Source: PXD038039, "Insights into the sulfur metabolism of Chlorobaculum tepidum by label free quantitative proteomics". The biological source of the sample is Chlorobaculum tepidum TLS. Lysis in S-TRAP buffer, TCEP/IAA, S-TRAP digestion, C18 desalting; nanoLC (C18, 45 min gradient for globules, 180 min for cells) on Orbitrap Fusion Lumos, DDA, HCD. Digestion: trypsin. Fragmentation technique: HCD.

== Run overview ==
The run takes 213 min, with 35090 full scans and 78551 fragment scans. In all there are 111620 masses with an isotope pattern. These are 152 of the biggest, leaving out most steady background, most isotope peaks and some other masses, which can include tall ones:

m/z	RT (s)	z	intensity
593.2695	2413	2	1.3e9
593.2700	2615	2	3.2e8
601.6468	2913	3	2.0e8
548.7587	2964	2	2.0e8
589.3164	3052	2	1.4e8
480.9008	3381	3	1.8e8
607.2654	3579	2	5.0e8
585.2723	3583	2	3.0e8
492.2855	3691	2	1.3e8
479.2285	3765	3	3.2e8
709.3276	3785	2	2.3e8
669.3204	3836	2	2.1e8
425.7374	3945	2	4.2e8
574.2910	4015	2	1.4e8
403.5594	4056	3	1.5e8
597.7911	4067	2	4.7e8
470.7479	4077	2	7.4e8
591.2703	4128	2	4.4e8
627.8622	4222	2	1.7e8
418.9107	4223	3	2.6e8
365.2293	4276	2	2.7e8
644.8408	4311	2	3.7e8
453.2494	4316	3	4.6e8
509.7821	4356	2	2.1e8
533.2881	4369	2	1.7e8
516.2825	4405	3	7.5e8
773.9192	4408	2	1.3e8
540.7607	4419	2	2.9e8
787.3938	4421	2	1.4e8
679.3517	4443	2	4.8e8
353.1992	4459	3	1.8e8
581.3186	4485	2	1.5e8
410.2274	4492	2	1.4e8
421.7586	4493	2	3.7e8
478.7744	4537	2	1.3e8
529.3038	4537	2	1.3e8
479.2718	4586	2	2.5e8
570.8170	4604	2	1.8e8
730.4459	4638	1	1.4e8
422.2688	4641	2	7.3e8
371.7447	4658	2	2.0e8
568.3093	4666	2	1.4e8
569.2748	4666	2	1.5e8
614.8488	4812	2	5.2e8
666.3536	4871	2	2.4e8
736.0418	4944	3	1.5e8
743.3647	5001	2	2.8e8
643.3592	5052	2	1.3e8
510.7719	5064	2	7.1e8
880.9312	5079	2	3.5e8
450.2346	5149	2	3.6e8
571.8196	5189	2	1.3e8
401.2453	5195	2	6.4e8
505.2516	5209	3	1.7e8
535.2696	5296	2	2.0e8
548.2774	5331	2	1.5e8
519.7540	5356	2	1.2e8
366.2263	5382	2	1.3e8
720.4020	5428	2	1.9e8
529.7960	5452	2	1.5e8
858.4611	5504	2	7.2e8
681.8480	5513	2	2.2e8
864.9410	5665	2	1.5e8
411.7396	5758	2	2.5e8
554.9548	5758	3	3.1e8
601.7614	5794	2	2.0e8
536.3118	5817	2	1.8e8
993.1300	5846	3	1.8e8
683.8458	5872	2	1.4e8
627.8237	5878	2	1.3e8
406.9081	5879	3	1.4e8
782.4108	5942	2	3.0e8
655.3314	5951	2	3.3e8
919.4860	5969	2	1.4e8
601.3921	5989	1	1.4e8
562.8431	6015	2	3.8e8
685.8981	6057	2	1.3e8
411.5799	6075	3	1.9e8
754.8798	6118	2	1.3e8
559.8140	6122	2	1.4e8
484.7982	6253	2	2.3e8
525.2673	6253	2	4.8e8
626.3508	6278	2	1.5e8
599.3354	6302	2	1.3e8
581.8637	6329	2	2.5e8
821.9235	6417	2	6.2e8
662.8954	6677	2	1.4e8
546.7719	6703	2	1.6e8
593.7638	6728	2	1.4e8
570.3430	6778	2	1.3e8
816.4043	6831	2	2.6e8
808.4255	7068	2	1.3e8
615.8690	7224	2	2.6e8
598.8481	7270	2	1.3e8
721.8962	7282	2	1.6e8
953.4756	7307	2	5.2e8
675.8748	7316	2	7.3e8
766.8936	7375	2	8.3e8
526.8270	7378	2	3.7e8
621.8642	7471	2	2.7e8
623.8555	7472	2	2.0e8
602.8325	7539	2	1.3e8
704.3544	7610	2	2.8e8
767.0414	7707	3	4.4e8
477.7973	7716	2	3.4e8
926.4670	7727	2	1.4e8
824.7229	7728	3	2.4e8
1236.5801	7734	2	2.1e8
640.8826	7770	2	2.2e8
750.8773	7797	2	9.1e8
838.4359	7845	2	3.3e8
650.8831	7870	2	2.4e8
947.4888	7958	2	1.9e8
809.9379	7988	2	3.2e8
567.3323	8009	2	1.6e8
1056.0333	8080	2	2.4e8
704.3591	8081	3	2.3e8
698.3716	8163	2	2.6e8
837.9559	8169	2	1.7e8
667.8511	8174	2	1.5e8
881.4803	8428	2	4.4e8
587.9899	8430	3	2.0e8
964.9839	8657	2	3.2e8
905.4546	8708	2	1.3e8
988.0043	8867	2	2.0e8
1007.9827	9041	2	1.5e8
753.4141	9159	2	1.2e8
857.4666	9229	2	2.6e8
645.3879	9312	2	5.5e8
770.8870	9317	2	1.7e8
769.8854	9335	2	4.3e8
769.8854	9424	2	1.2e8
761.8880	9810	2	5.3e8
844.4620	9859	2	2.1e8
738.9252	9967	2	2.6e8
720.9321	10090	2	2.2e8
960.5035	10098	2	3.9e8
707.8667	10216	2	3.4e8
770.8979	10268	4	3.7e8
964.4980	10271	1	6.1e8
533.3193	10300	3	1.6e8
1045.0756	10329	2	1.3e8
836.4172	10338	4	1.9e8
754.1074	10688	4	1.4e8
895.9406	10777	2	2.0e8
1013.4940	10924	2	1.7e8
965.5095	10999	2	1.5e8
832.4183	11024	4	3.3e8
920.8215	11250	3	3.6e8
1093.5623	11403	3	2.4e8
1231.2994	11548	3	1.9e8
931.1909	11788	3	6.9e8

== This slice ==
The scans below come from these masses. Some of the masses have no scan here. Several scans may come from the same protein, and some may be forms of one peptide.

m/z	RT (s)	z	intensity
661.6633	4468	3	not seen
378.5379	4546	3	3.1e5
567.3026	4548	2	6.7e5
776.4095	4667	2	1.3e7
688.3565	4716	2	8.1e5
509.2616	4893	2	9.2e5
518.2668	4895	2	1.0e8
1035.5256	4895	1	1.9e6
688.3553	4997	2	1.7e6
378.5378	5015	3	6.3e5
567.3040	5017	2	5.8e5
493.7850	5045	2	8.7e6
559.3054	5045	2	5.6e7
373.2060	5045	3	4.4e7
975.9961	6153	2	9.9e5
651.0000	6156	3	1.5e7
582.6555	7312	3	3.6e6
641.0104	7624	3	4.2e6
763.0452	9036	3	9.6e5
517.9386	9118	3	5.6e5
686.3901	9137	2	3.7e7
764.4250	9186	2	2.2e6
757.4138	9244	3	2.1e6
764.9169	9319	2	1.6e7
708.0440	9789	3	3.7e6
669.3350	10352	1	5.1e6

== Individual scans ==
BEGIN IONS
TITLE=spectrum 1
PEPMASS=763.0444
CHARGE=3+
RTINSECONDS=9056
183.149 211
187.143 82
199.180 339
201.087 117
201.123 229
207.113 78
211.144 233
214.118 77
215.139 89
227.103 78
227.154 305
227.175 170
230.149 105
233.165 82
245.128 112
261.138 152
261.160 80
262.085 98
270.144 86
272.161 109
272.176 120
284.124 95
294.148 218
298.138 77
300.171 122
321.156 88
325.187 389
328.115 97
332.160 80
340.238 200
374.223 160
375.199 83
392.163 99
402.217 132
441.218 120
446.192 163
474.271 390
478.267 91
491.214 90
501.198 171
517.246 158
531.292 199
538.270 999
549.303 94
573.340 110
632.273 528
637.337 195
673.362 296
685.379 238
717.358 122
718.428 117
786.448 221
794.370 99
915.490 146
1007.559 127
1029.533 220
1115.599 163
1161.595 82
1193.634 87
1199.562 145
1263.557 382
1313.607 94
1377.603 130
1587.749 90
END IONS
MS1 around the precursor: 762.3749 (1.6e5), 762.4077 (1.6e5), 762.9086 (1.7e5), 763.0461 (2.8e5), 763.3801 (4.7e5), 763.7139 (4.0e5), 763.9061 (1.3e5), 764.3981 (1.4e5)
Peaks accounted for: nothing assigned
Candidate: unidentified
Several fragments fit a peptide of similar m/z: VGVNM(+15.99)GSLIVPFM(+15.99)K, 2+, precursor 762.40. Ions: 294.148: y2+, 441.218: y3+, 517.246: b5+, 538.270: y4+, 637.337: y5+, 1007.559: y9+

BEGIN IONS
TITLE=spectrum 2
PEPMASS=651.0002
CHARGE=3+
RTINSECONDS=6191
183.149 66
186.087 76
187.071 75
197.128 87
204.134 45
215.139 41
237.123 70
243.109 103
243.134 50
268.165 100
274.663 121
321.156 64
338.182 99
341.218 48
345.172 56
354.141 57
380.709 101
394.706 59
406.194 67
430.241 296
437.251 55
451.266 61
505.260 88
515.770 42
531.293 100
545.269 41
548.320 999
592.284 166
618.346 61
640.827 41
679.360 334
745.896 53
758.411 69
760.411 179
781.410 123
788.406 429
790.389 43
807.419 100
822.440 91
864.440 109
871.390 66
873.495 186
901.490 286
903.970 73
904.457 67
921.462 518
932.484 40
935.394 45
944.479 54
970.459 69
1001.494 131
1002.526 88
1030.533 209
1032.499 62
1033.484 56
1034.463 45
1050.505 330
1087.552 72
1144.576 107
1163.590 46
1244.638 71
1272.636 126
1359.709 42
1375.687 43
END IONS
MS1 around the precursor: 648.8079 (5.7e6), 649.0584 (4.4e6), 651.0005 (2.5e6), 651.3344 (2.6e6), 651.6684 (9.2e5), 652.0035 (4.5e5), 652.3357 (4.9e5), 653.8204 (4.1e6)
Peaks accounted for: 186.087: GQ internal, 187.071: EG internal, 197.128: PV internal, 215.139: IE-CO internal, 243.109: GGQ internal, 243.134: IE internal, 274.663: y4++, 321.156: y2-NH3+, 338.182: y2+, 345.172: b6++, 394.706: b7++, 451.266: y3+, 515.770: b9++, 531.293: y4-NH3+, 548.320: y4+, 592.284: b5+, 679.360: y5+, 758.411: y13++, 760.411: a7+, 788.406: b7+, 790.389: y6-NH3+, 807.419: y6+, 822.440: y14++, 864.440: y7+, 873.495: a8+, 901.490: b8+, 903.970: y15++, 921.462: y8+, 932.484: y16++, 1030.533: b9+, 1032.499: y9-H2O+, 1033.484: y9-NH3+, 1050.505: y9+, 1087.552: b10+, 1144.576: b11+, 1163.590: y10+, 1244.638: y11-H2O+, 1272.636: b12+, 1359.709: y12+
Candidate: SGYQRPVIEGGQMPIYR (99%)
Protein: Large ribosomal subunit protein uL15 (rplO, Q8KAJ0)

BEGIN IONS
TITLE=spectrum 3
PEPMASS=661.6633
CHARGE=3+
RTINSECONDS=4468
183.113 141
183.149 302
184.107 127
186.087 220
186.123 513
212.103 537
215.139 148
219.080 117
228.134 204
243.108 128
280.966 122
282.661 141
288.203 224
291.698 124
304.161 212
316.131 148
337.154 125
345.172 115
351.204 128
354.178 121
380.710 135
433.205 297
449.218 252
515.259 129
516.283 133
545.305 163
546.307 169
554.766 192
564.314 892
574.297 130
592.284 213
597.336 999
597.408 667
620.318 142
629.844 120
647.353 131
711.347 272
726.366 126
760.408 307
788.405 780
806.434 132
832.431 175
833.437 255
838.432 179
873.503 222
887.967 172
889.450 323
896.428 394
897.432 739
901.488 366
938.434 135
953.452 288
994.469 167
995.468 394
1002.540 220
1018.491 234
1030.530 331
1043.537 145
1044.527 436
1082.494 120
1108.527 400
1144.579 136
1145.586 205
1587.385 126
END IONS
Peaks accounted for: 243.108: GGQ internal, 282.661: y4++, 345.172: b6++, 546.307: y4-H2O+, 564.314: y4+, 592.284: b5+, 647.353: y5-CH4SO+, 711.347: y5+, 760.408: a7+, 788.405: b7+, 806.434: y14-CH4SO++, 832.431: y7-CH4SO+, 838.432: y14++, 889.450: y8-CH4SO+, 896.428: y7+, 901.488: b8+, 953.452: y8+, 1002.540: a9+, 1018.491: y9-CH4SO+, 1030.530: b9+, 1082.494: y9+, 1144.579: b11+
Candidate: SGYQRPVIEGGQM(+15.99)P(+15.99)IYR (40%)
Protein: Large ribosomal subunit protein uL15 (rplO, Q8KAJ0), if the peptide is right

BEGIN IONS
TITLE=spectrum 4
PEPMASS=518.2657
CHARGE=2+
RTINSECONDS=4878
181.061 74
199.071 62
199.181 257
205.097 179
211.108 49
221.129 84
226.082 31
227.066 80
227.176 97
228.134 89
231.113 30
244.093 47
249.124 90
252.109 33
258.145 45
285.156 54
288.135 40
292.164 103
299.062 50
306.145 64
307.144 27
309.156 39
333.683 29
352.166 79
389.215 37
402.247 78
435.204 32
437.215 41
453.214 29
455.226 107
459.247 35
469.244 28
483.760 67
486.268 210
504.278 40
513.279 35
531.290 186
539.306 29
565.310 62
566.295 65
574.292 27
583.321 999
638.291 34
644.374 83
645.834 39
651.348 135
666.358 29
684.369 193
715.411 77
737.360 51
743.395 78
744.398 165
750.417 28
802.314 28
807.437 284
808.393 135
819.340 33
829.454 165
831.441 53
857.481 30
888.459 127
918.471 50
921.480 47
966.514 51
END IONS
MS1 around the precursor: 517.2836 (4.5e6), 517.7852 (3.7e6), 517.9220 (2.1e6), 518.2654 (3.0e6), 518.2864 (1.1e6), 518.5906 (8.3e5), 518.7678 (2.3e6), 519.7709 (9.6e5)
Peaks accounted for: 205.097: b2+, 258.145: y2-NH3+, 288.135: GFT-H2O internal, 292.164: y5++, 306.145: GFT internal, 309.156: PPN internal, 333.683: y6-H2O++, 352.166: b3+, 389.215: y3+, 435.204: b4-H2O+, 437.215: PPNQ internal, 453.214: b4+, 469.244: y4-NH3+, 486.268: y4+, 566.295: y5-NH3+, 583.321: y5+, 666.358: y6-H2O+, 684.369: y6+, 831.441: y7+, 888.459: y8+
Candidate: FGFTPPNQK (99%)
Protein: Large ribosomal subunit protein uL15 (rplO, Q8KAJ0)
Probably co-isolated: EDQNVHNALENLR, 3+, precursor 517.92. Ions: 402.247: y3+, 531.290: y4+, 644.374: y5+, 715.411: y6+, 829.454: y7+, 966.514: y8+

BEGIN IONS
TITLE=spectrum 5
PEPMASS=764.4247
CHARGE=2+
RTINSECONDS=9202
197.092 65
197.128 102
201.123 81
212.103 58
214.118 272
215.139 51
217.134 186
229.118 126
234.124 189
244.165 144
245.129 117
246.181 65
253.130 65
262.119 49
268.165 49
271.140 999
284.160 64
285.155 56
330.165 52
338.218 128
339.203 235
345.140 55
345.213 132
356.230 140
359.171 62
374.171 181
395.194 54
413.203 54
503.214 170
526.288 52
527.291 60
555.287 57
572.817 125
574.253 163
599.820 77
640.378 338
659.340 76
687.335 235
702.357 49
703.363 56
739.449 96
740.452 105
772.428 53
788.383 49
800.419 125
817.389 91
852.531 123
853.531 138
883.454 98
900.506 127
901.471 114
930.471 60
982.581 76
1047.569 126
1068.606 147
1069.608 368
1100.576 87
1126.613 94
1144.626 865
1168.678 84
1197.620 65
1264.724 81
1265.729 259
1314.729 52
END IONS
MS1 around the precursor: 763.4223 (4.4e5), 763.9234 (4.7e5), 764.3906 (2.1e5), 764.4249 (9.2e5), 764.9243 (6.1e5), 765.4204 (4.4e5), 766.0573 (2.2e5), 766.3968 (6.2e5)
Peaks accounted for: 197.092: b2-NH3+, 214.118: b2+, 244.165: y2+, 253.130: b3-H2O+, 268.165: GLP internal, 271.140: b3+, 285.155: NGL internal, 345.213: y3+, 374.171: PFE internal, 503.214: PFEE internal, 572.817: y10++, 574.253: PFEEA internal, 687.335: PFEEAL internal, 900.506: y8+, 1047.569: y9+, 1126.613: y10-H2O+, 1144.626: y10+, 1314.729: y12+
Candidate: VNGLPFEEALLTPK (99%)
Protein: Large ribosomal subunit protein uL15 (rplO, Q8KAJ0)
Probably co-isolated: NFPVSELVPLASPR, 2+, precursor 763.42. Ions: 262.119: b2+, 359.171: b3+, 640.378: y6+, 739.449: y7+, 852.531: y8+, 1068.606: y10+, 1264.724: y12+

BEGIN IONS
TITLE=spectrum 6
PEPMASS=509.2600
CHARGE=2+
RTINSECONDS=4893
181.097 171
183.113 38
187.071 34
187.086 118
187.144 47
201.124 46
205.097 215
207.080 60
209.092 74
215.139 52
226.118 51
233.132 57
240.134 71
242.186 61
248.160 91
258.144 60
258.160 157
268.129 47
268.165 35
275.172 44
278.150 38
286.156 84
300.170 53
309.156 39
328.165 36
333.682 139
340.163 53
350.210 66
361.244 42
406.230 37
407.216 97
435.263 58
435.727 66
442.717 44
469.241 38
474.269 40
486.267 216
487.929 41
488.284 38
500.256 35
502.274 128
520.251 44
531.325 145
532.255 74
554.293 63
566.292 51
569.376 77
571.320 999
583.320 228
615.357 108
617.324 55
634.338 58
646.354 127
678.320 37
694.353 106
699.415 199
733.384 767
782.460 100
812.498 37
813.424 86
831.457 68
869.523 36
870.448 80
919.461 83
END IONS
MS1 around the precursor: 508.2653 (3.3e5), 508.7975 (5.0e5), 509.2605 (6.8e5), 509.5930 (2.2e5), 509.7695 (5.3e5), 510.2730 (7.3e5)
Against scan 4, this peptide measures about 18.01 Da lighter. The peaks in common include that scan's b2+, y4+ and y5+. Shifted by that mass: that scan's y7+ to 813.424, y8+ to 870.448.
Peaks accounted for: 187.086: b2-H2O+, 205.097: b2+, 258.144: y2-NH3+, 275.172: y2+, 278.150: T(-18.01)PP internal, 309.156: PPN internal, 328.165: FT(-18.01)P internal, 333.682: y6++, 340.163: PNQ internal, 407.216: y7++, 435.727: y8++, 469.241: y4-NH3+, 486.267: y4+, 500.256: prec-H2O++, 532.255: b5+, 566.292: y5-NH3+, 583.320: y5+, 813.424: y7+, 870.448: y8+
Candidate: FGFT(-18.01)PPNQK (90%)
Protein: Large ribosomal subunit protein uL15 (rplO, Q8KAJ0)

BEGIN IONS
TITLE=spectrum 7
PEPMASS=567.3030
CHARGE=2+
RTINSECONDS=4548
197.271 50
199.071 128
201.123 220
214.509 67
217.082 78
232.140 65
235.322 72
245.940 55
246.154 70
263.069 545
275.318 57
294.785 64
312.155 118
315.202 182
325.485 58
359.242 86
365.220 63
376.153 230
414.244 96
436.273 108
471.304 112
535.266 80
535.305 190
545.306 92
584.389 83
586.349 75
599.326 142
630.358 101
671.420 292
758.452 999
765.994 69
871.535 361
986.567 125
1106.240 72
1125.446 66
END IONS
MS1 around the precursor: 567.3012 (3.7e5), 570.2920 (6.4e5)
Peaks accounted for: 199.071: b2-CH4SO+, 201.123: y2-NH3+, 263.069: b2+, 312.155: b3-CH4SO+, 315.202: y3+, 376.153: b3+, 436.273: y8++, 471.304: y4+, 535.305: prec-CH4SO++, 584.389: y5+, 671.420: y6+, 758.452: y7+, 871.535: y8+, 986.567: y9+
Candidate: M(+15.99)DLSSLRPAK (99%)
Protein: Large ribosomal subunit protein uL15 (rplO, Q8KAJ0)

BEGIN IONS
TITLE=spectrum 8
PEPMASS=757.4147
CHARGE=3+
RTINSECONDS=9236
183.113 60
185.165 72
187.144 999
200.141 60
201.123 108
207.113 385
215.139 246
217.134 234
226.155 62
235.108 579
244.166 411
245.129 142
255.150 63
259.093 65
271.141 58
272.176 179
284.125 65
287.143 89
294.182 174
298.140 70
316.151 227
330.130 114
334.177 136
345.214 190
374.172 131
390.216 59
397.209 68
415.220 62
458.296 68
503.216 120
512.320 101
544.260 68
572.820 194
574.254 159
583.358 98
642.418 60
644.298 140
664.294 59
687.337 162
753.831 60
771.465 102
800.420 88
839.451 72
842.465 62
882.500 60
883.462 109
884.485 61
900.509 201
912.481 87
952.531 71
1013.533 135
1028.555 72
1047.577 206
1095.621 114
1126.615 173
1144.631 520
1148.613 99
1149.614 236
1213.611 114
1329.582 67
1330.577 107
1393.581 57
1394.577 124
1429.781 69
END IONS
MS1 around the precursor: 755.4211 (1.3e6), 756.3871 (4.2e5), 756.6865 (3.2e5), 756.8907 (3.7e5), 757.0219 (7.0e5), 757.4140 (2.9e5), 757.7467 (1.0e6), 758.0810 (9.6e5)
Against scan 5, the neutral mass is about 742.39 Da heavier. Recurring here: that scan's y2+, y3+, y8+, y9+, y10+ and y10++. Shifted by that mass: that scan's b3+ to 1013.533 (b10+ here).
Peaks accounted for: 187.144: a2+, 200.141: AK internal, 215.139: b2+, 217.134: PF-CO internal, 226.155: y2-H2O+, 244.166: y2+, 245.129: PF internal, 259.093: EE internal, 271.141: VNG internal, 330.130: EEA internal, 345.214: y3+, 374.172: PFE internal, 458.296: y4+, 503.216: PFEE internal, 544.260: b5+, 572.820: y10++, 574.254: PFEEA internal, 642.418: y6+, 687.337: PFEEAL internal, 771.465: y7+, 842.465: b8+, 882.500: y8-H2O+, 900.509: y8+, 1013.533: b10+, 1028.555: y19++, 1047.577: y9+, 1126.615: b11+, 1144.631: y10+
Candidate: TLEEAAKVNGLPFEEALLTPK (98%)
Protein: Large ribosomal subunit protein uL15 (rplO, Q8KAJ0)

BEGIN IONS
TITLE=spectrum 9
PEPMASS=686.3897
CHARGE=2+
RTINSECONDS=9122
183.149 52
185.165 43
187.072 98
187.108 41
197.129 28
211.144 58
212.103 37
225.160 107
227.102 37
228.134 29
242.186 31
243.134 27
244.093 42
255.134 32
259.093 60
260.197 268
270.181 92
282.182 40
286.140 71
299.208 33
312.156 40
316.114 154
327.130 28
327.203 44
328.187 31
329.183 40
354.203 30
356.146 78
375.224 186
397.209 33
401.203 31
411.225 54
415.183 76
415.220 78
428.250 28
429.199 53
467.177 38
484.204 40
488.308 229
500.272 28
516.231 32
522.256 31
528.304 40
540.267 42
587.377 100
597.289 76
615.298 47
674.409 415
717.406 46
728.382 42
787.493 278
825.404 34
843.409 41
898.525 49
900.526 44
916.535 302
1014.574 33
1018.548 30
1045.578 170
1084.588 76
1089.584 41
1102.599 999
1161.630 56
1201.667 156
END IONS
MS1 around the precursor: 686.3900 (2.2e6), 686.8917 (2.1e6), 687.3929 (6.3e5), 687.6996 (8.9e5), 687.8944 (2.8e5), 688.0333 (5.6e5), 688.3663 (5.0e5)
Peaks accounted for: 187.072: GE internal, 187.108: SV internal, 242.186: a3+, 243.134: EI internal, 259.093: EE internal, 260.197: y2+, 270.181: b3+, 286.140: VGE internal, 299.208: a4+, 316.114: GEE internal, 327.203: b4+, 328.187: VLD internal, 375.224: y3+, 415.183: VGEE internal, 415.220: SVLD internal, 429.199: GEEI internal, 488.308: y4+, 587.377: y5+, 674.409: y6+, 787.493: y7+, 898.525: y8-H2O+, 916.535: y8+, 1045.578: y9+, 1084.588: y10-H2O+, 1102.599: y10+, 1201.667: y11+
Candidate: GLVGEEISVLDLK (99%)
Protein: Large ribosomal subunit protein uL15 (rplO, Q8KAJ0)

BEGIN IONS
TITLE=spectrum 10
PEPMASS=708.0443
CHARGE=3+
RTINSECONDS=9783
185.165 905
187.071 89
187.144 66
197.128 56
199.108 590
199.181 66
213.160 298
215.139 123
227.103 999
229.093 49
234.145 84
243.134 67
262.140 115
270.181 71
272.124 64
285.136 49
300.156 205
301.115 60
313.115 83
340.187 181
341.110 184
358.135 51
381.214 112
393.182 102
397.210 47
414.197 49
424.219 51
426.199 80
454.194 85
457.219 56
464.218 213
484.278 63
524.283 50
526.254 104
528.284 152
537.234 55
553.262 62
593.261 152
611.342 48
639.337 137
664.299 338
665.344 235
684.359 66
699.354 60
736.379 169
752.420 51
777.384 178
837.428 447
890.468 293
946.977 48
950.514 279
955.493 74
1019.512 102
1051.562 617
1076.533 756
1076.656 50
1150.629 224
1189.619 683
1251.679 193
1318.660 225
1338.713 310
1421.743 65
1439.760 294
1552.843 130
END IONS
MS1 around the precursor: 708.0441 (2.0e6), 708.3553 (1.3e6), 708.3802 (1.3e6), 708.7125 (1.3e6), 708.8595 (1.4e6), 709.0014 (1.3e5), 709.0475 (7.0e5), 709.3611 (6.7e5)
Peaks accounted for: 185.165: a2+, 187.071: GE internal, 187.144: LT-CO internal, 197.128: LT-H2O internal, 213.160: b2+, 215.139: LT internal, 229.093: GNG internal, 234.145: y2+, 243.134: EL internal, 270.181: b3+, 285.136: HF internal, 300.156: GEL internal, 301.115: NGE internal, 358.135: GNGE internal, 381.214: y3+, 414.197: NGEL internal, 424.219: b5-NH3+, 457.219: TAHF internal, 528.284: y4+, 553.262: b6-NH3+, 665.344: y5+, 736.379: y6+, 837.428: y7+, 946.977: y18-NH3++, 950.514: y8+, 955.493: y18++, 1051.562: y9+, 1150.629: y10+, 1251.679: y11+, 1338.713: y12+, 1421.743: y13-H2O+, 1439.760: y13+, 1552.843: y14+
Candidate: VLGNGELTSTVTITAHFFSK (99%)
Protein: Large ribosomal subunit protein uL15 (rplO, Q8KAJ0)

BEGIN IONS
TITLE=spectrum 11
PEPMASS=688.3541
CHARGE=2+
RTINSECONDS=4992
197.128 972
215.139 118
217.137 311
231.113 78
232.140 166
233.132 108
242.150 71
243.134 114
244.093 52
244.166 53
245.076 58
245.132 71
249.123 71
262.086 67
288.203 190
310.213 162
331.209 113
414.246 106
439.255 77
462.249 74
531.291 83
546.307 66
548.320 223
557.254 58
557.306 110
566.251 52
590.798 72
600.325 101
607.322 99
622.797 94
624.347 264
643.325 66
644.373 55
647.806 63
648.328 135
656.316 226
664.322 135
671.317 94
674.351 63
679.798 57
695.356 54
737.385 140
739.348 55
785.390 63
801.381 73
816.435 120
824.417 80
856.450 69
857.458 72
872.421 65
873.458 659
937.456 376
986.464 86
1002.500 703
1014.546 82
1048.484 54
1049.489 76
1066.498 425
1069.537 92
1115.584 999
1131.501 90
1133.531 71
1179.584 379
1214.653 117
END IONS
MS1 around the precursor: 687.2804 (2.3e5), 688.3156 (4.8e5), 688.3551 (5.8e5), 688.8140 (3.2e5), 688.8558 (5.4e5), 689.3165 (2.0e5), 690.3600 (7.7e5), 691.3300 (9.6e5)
Peaks accounted for: 197.128: b2+, 244.093: EGG internal, 310.213: b3+, 439.255: b4+, 531.291: y4-NH3+, 548.320: y4+, 695.356: y5+, 816.435: y7-CH4SO+, 873.458: y8-CH4SO+, 937.456: y8+, 1002.500: y9-CH4SO+, 1048.484: y9-H2O+, 1066.498: y9+, 1115.584: y10-CH4SO+, 1179.584: y10+, 1214.653: y11-CH4SO+
Candidate: PVIEGGQM(+15.99)PIYR (85%)
Protein: Large ribosomal subunit protein uL15 (rplO, Q8KAJ0)

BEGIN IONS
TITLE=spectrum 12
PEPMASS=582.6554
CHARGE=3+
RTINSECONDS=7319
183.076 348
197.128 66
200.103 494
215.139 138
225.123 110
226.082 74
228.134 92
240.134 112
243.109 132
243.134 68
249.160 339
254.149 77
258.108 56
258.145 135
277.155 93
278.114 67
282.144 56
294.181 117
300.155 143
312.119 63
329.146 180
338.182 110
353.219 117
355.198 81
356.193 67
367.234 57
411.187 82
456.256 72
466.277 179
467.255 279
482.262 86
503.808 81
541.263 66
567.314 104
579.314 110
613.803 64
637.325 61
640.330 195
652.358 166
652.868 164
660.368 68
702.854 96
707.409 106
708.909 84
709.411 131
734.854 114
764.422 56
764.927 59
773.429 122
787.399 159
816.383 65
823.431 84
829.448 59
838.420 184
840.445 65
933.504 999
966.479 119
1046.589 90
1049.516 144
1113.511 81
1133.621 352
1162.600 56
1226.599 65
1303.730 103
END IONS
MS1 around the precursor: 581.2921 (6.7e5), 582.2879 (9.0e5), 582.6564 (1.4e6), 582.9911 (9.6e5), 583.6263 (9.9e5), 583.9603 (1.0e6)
Peaks accounted for: nothing assigned
Candidate: unknown
Several fragments fit a peptide of similar m/z: AQELGISLPEKGEVFK, 3+, precursor 582.32. Ions: 200.103: b2+, 294.181: y2+, 329.146: b3+, 579.314: y5+, 707.409: y6+, 933.504: y8+, 1046.589: y9+, 1133.621: y10+, 1303.730: y12+

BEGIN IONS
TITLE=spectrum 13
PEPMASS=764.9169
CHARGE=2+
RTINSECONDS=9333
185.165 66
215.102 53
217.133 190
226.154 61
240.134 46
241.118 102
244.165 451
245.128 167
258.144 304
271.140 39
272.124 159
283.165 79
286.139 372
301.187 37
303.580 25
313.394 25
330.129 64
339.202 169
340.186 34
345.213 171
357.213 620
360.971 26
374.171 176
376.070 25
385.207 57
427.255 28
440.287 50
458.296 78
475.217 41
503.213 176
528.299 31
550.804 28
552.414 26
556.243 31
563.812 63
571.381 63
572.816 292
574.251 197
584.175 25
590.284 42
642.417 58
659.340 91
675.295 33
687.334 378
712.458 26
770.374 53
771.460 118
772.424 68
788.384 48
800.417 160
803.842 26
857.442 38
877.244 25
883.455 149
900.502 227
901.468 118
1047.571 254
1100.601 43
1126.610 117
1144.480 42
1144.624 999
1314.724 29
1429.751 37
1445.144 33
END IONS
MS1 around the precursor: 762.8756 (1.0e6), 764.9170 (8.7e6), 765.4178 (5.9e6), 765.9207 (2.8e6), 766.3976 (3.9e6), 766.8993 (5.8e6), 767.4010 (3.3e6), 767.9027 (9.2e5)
Against scan 5, this peptide measures about 0.98 Da heavier. The peaks in common include scan 5's y2+, y3+, y8+, y9+, y10+, y10++ and y12+. Shifted by that mass: that scan's b2+ to 215.102, b3+ to 272.124.
Peaks accounted for: 215.102: b2+, 217.133: PF-CO internal, 226.154: y2-H2O+, 244.165: y2+, 245.128: PF internal, 272.124: b3+, 286.139: N(+0.98)GL internal, 330.129: EEA internal, 345.213: y3+, 357.213: a4+, 374.171: PFE internal, 385.207: b4+, 427.255: EALL internal, 440.287: y4-H2O+, 458.296: y4+, 503.213: PFEE internal, 563.812: y10-H2O++, 571.381: y5+, 572.816: y10++, 574.251: PFEEA internal, 642.417: y6+, 687.334: PFEEAL internal, 771.460: y7+, 900.502: y8+, 1047.571: y9+, 1126.610: y10-H2O+, 1144.624: y10+, 1314.724: y12+, 1429.751: y13+
Candidate: VN(+0.98)GLPFEEALLTPK (99%)
Protein: Large ribosomal subunit protein uL15 (rplO, Q8KAJ0)

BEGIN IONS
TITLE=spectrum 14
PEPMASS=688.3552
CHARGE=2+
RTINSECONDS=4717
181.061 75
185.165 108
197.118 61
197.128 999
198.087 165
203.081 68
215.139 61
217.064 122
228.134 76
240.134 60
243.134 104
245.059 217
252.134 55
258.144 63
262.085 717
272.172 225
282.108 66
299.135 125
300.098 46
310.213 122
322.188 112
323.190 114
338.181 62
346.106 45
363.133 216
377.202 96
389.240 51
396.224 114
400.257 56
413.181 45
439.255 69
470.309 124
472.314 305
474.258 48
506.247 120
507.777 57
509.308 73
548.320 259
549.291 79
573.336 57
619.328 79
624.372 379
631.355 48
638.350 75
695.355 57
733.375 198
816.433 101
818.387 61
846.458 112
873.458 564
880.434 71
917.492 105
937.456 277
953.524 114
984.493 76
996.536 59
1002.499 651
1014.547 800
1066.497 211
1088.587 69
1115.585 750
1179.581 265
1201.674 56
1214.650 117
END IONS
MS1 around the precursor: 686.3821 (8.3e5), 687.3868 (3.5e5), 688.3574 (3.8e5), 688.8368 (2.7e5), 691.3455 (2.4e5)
Same precursor as scan 11, but 5 min earlier. Shared peaks include that scan's b2+, b3+, b4+, y4+, y5+, y8+, y9+ and y10+.
Peaks accounted for: 197.128: b2+, 310.213: b3+, 338.181: y2+, 439.255: b4+, 548.320: y4+, 631.355: y5-CH4SO+, 695.355: y5+, 816.433: y7-CH4SO+, 873.458: y8-CH4SO+, 880.434: y7+, 937.456: y8+, 1002.499: y9-CH4SO+, 1066.497: y9+, 1115.585: y10-CH4SO+, 1179.581: y10+, 1214.650: y11-CH4SO+
Candidate: PVIEGGQM(+15.99)PIYR (99%)
Protein: Large ribosomal subunit protein uL15 (rplO, Q8KAJ0)

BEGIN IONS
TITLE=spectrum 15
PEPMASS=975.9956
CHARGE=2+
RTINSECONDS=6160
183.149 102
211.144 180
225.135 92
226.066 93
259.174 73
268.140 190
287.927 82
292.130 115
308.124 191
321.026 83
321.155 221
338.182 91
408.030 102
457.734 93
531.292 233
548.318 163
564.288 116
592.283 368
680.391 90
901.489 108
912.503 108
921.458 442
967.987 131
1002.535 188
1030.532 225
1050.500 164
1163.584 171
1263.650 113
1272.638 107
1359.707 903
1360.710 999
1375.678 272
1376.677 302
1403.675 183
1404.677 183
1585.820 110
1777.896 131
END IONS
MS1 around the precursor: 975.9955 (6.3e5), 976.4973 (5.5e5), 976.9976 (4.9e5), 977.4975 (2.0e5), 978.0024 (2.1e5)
The same neutral mass as scan 2, in a different charge state. Shared peaks include that scan's b9+, b12+, y2+, y4+, y8+, y9+, y10+ and y12+.
Peaks accounted for: 183.149: PI-CO internal, 211.144: PI internal, 292.130: YQ internal, 308.124: b3+, 321.155: y2-NH3+, 338.182: y2+, 531.292: y4-NH3+, 548.318: y4+, 564.288: a5+, 592.283: b5+, 901.489: b8+, 921.458: y8+, 1002.535: a9+, 1030.532: b9+, 1050.500: y9+, 1163.584: y10+, 1272.638: b12+, 1359.707: y12+, 1360.710: y12+ M+1, 1375.678: a13+, 1376.677: a13+ M+1, 1403.675: b13+, 1404.677: b13+ M+1
Candidate: SGYQRPVIEGGQMPIYR (99%)
Protein: Large ribosomal subunit protein uL15 (rplO, Q8KAJ0)

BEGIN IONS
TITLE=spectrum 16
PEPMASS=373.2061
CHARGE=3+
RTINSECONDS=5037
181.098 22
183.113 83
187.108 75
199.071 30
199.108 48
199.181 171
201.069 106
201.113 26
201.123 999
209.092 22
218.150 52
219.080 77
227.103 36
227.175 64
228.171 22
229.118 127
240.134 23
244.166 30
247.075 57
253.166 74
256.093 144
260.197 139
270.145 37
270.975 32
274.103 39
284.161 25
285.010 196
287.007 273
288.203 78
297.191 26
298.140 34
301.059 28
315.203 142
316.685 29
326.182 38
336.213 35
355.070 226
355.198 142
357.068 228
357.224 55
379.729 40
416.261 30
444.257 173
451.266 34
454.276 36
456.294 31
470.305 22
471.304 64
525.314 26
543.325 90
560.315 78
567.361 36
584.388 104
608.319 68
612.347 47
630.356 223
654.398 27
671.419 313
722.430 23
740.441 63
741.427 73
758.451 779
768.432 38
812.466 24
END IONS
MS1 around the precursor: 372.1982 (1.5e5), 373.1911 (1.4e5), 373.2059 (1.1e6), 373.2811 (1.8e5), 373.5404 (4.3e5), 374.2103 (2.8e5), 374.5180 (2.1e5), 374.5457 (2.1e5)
Relative to scan 7, the neutral mass is about 15.99 Da lighter. The peaks in common include that scan's y3+, y4+, y5+, y6+ and y7+. Shifted by that mass: that scan's b2+ to 247.075.
Peaks accounted for: 201.123: y2-NH3+, 218.150: y2+, 219.080: a2+, 229.118: DL internal, 247.075: b2+, 297.191: y3-H2O+, 315.203: y3+, 336.213: y6++, 357.224: SLR internal, 379.729: y7++, 444.257: SSLR internal, 454.276: y4-NH3+, 471.304: y4+, 567.361: y5-NH3+, 584.388: y5+, 654.398: y6-NH3+, 671.419: y6+, 740.441: y7-H2O+, 741.427: y7-NH3+, 758.451: y7+
Candidate: MDLSSLRPAK (99%)
Protein: Large ribosomal subunit protein uL15 (rplO, Q8KAJ0)

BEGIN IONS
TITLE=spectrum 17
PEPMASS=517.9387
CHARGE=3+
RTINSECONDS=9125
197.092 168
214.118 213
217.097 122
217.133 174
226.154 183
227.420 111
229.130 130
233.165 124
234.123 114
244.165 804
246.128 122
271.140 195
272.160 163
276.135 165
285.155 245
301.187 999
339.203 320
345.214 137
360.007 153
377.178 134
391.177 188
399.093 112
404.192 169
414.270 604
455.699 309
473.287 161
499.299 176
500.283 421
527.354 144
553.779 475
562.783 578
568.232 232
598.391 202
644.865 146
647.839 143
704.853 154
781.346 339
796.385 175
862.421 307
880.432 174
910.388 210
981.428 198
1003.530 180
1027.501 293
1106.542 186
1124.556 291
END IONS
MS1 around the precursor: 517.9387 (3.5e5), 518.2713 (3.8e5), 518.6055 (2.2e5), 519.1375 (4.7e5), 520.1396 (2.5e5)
Against scan 5, this peptide measures about 23.96 Da heavier. Shared peaks include that scan's b2+, b3+, y2+ and y3+.
Peaks accounted for: 197.092: b2-NH3+, 214.118: b2+, 226.154: y2-H2O+, 244.165: y2+, 271.140: b3+, 345.214: y3+, 781.346: b7+, 910.388: b8+, 981.428: b9+
Candidate: VNGLPFEEALLTPK with an aluminium ion in place of three protons (+23.958 Da); the site is not settled (90%)
Protein: Large ribosomal subunit protein uL15 (rplO, Q8KAJ0)

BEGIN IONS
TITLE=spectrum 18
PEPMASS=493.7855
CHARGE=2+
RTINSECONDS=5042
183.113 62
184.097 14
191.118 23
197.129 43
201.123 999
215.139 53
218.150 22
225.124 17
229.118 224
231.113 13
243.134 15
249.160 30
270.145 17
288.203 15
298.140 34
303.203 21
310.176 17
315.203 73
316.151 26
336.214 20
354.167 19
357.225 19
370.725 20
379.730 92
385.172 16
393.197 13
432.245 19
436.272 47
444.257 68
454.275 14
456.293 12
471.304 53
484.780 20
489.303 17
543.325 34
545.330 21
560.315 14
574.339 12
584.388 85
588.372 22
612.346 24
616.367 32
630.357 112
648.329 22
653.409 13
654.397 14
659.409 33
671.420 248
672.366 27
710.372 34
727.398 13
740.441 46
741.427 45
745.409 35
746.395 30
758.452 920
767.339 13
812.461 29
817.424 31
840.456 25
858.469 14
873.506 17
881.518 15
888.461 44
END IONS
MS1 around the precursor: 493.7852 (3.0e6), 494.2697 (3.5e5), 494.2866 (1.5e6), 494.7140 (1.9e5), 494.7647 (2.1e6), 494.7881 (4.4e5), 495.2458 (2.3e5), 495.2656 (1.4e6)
Relative to scan 16, this peptide measures about 131.04 Da lighter. Shared peaks include scan 16's y2+, y3+, y4+, y5+, y6+, y6++, y7+ and y7++.
Peaks accounted for: 201.123: a2+, 218.150: y2+, 229.118: b2+, 298.140: b3-H2O+, 315.203: y3+, 316.151: b3+, 336.214: y6++, 357.225: SLR internal, 370.725: y7-H2O++, 379.730: y7++, 385.172: b4-H2O+, 436.272: y8++, 444.257: SSLR internal, 454.275: y4-NH3+, 471.304: y4+, 484.780: prec-H2O++, 584.388: y5+, 653.409: y6-H2O+, 654.397: y6-NH3+, 671.420: y6+, 672.366: b6+, 740.441: y7-H2O+, 741.427: y7-NH3+, 758.452: y7+, 812.461: a8+, 840.456: b8+
Candidate: DLSSLRPAK (99%)
Protein: Large ribosomal subunit protein uL15 (rplO, Q8KAJ0)
Probably co-isolated: ELEALEGVK, 2+, precursor 494.27. Ions: 243.134: b2+, 303.203: y3+, 432.245: y4+, 545.330: y5+, 616.367: y6+, 745.409: y7+

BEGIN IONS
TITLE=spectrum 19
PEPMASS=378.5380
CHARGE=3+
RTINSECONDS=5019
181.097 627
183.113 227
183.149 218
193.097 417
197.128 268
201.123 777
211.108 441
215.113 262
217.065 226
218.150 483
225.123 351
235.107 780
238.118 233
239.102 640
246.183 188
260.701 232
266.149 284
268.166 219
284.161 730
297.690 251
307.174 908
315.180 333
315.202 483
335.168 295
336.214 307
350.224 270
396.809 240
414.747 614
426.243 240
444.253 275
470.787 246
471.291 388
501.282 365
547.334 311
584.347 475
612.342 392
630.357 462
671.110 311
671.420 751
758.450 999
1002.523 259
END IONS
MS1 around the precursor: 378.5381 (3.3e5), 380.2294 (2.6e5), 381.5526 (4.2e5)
The same neutral mass as scan 7, at another charge, but 8 min later. Shared peaks include that scan's y3+, y6+ and y7+.
Peaks accounted for: 201.123: y2-NH3+, 218.150: y2+, 315.202: y3+, 336.214: y6++, 444.253: SSLR internal, 671.420: y6+, 758.450: y7+
Candidate: M(+15.99)DLSSLRPAK (90%)
Protein: Large ribosomal subunit protein uL15 (rplO, Q8KAJ0)

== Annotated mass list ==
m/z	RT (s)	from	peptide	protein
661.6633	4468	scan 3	SGYQRPVIEGGQM(+15.99)P(+15.99)IYR (only a guess)	rplO, if the peptide is right
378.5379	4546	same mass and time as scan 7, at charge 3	M(+15.99)DLSSLRPAK	rplO
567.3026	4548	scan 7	M(+15.99)DLSSLRPAK	rplO
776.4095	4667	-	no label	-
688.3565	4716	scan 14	PVIEGGQM(+15.99)PIYR	rplO
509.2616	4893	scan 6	FGFT(-18.01)PPNQK	rplO
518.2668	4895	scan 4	FGFTPPNQK	rplO
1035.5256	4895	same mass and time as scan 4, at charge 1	FGFTPPNQK	rplO
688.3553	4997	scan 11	PVIEGGQM(+15.99)PIYR	rplO
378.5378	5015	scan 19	M(+15.99)DLSSLRPAK	rplO
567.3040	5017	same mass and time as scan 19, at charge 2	M(+15.99)DLSSLRPAK	rplO
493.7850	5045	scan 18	DLSSLRPAK	rplO
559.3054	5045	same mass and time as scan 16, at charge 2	MDLSSLRPAK	rplO
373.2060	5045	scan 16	MDLSSLRPAK	rplO
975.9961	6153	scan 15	SGYQRPVIEGGQMPIYR	rplO
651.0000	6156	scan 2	SGYQRPVIEGGQMPIYR	rplO
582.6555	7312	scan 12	no label	-
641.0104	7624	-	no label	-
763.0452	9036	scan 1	no label	-
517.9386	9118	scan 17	VNGLPFEEALLTPK with an aluminium ion in place of three protons (+23.958 Da) (unlocalised)	rplO
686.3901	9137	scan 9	GLVGEEISVLDLK	rplO
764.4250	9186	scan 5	VNGLPFEEALLTPK	rplO
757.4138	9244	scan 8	TLEEAAKVNGLPFEEALLTPK	rplO
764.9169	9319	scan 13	VN(+0.98)GLPFEEALLTPK	rplO
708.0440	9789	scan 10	VLGNGELTSTVTITAHFFSK	rplO
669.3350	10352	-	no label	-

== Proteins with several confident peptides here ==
- Scans 2, 4, 5, 6, 7, 8, 9, 10, 11, 13, 14, 15, 16, 17, 18 and 19: 9 peptides of Large ribosomal subunit protein uL15 (rplO, Q8KAJ0). These scans cover residues 1-10, 42-58, 63-71, 88-100, 113-132 and 151-171 of its 186 residues. Scan 3 may belong here too.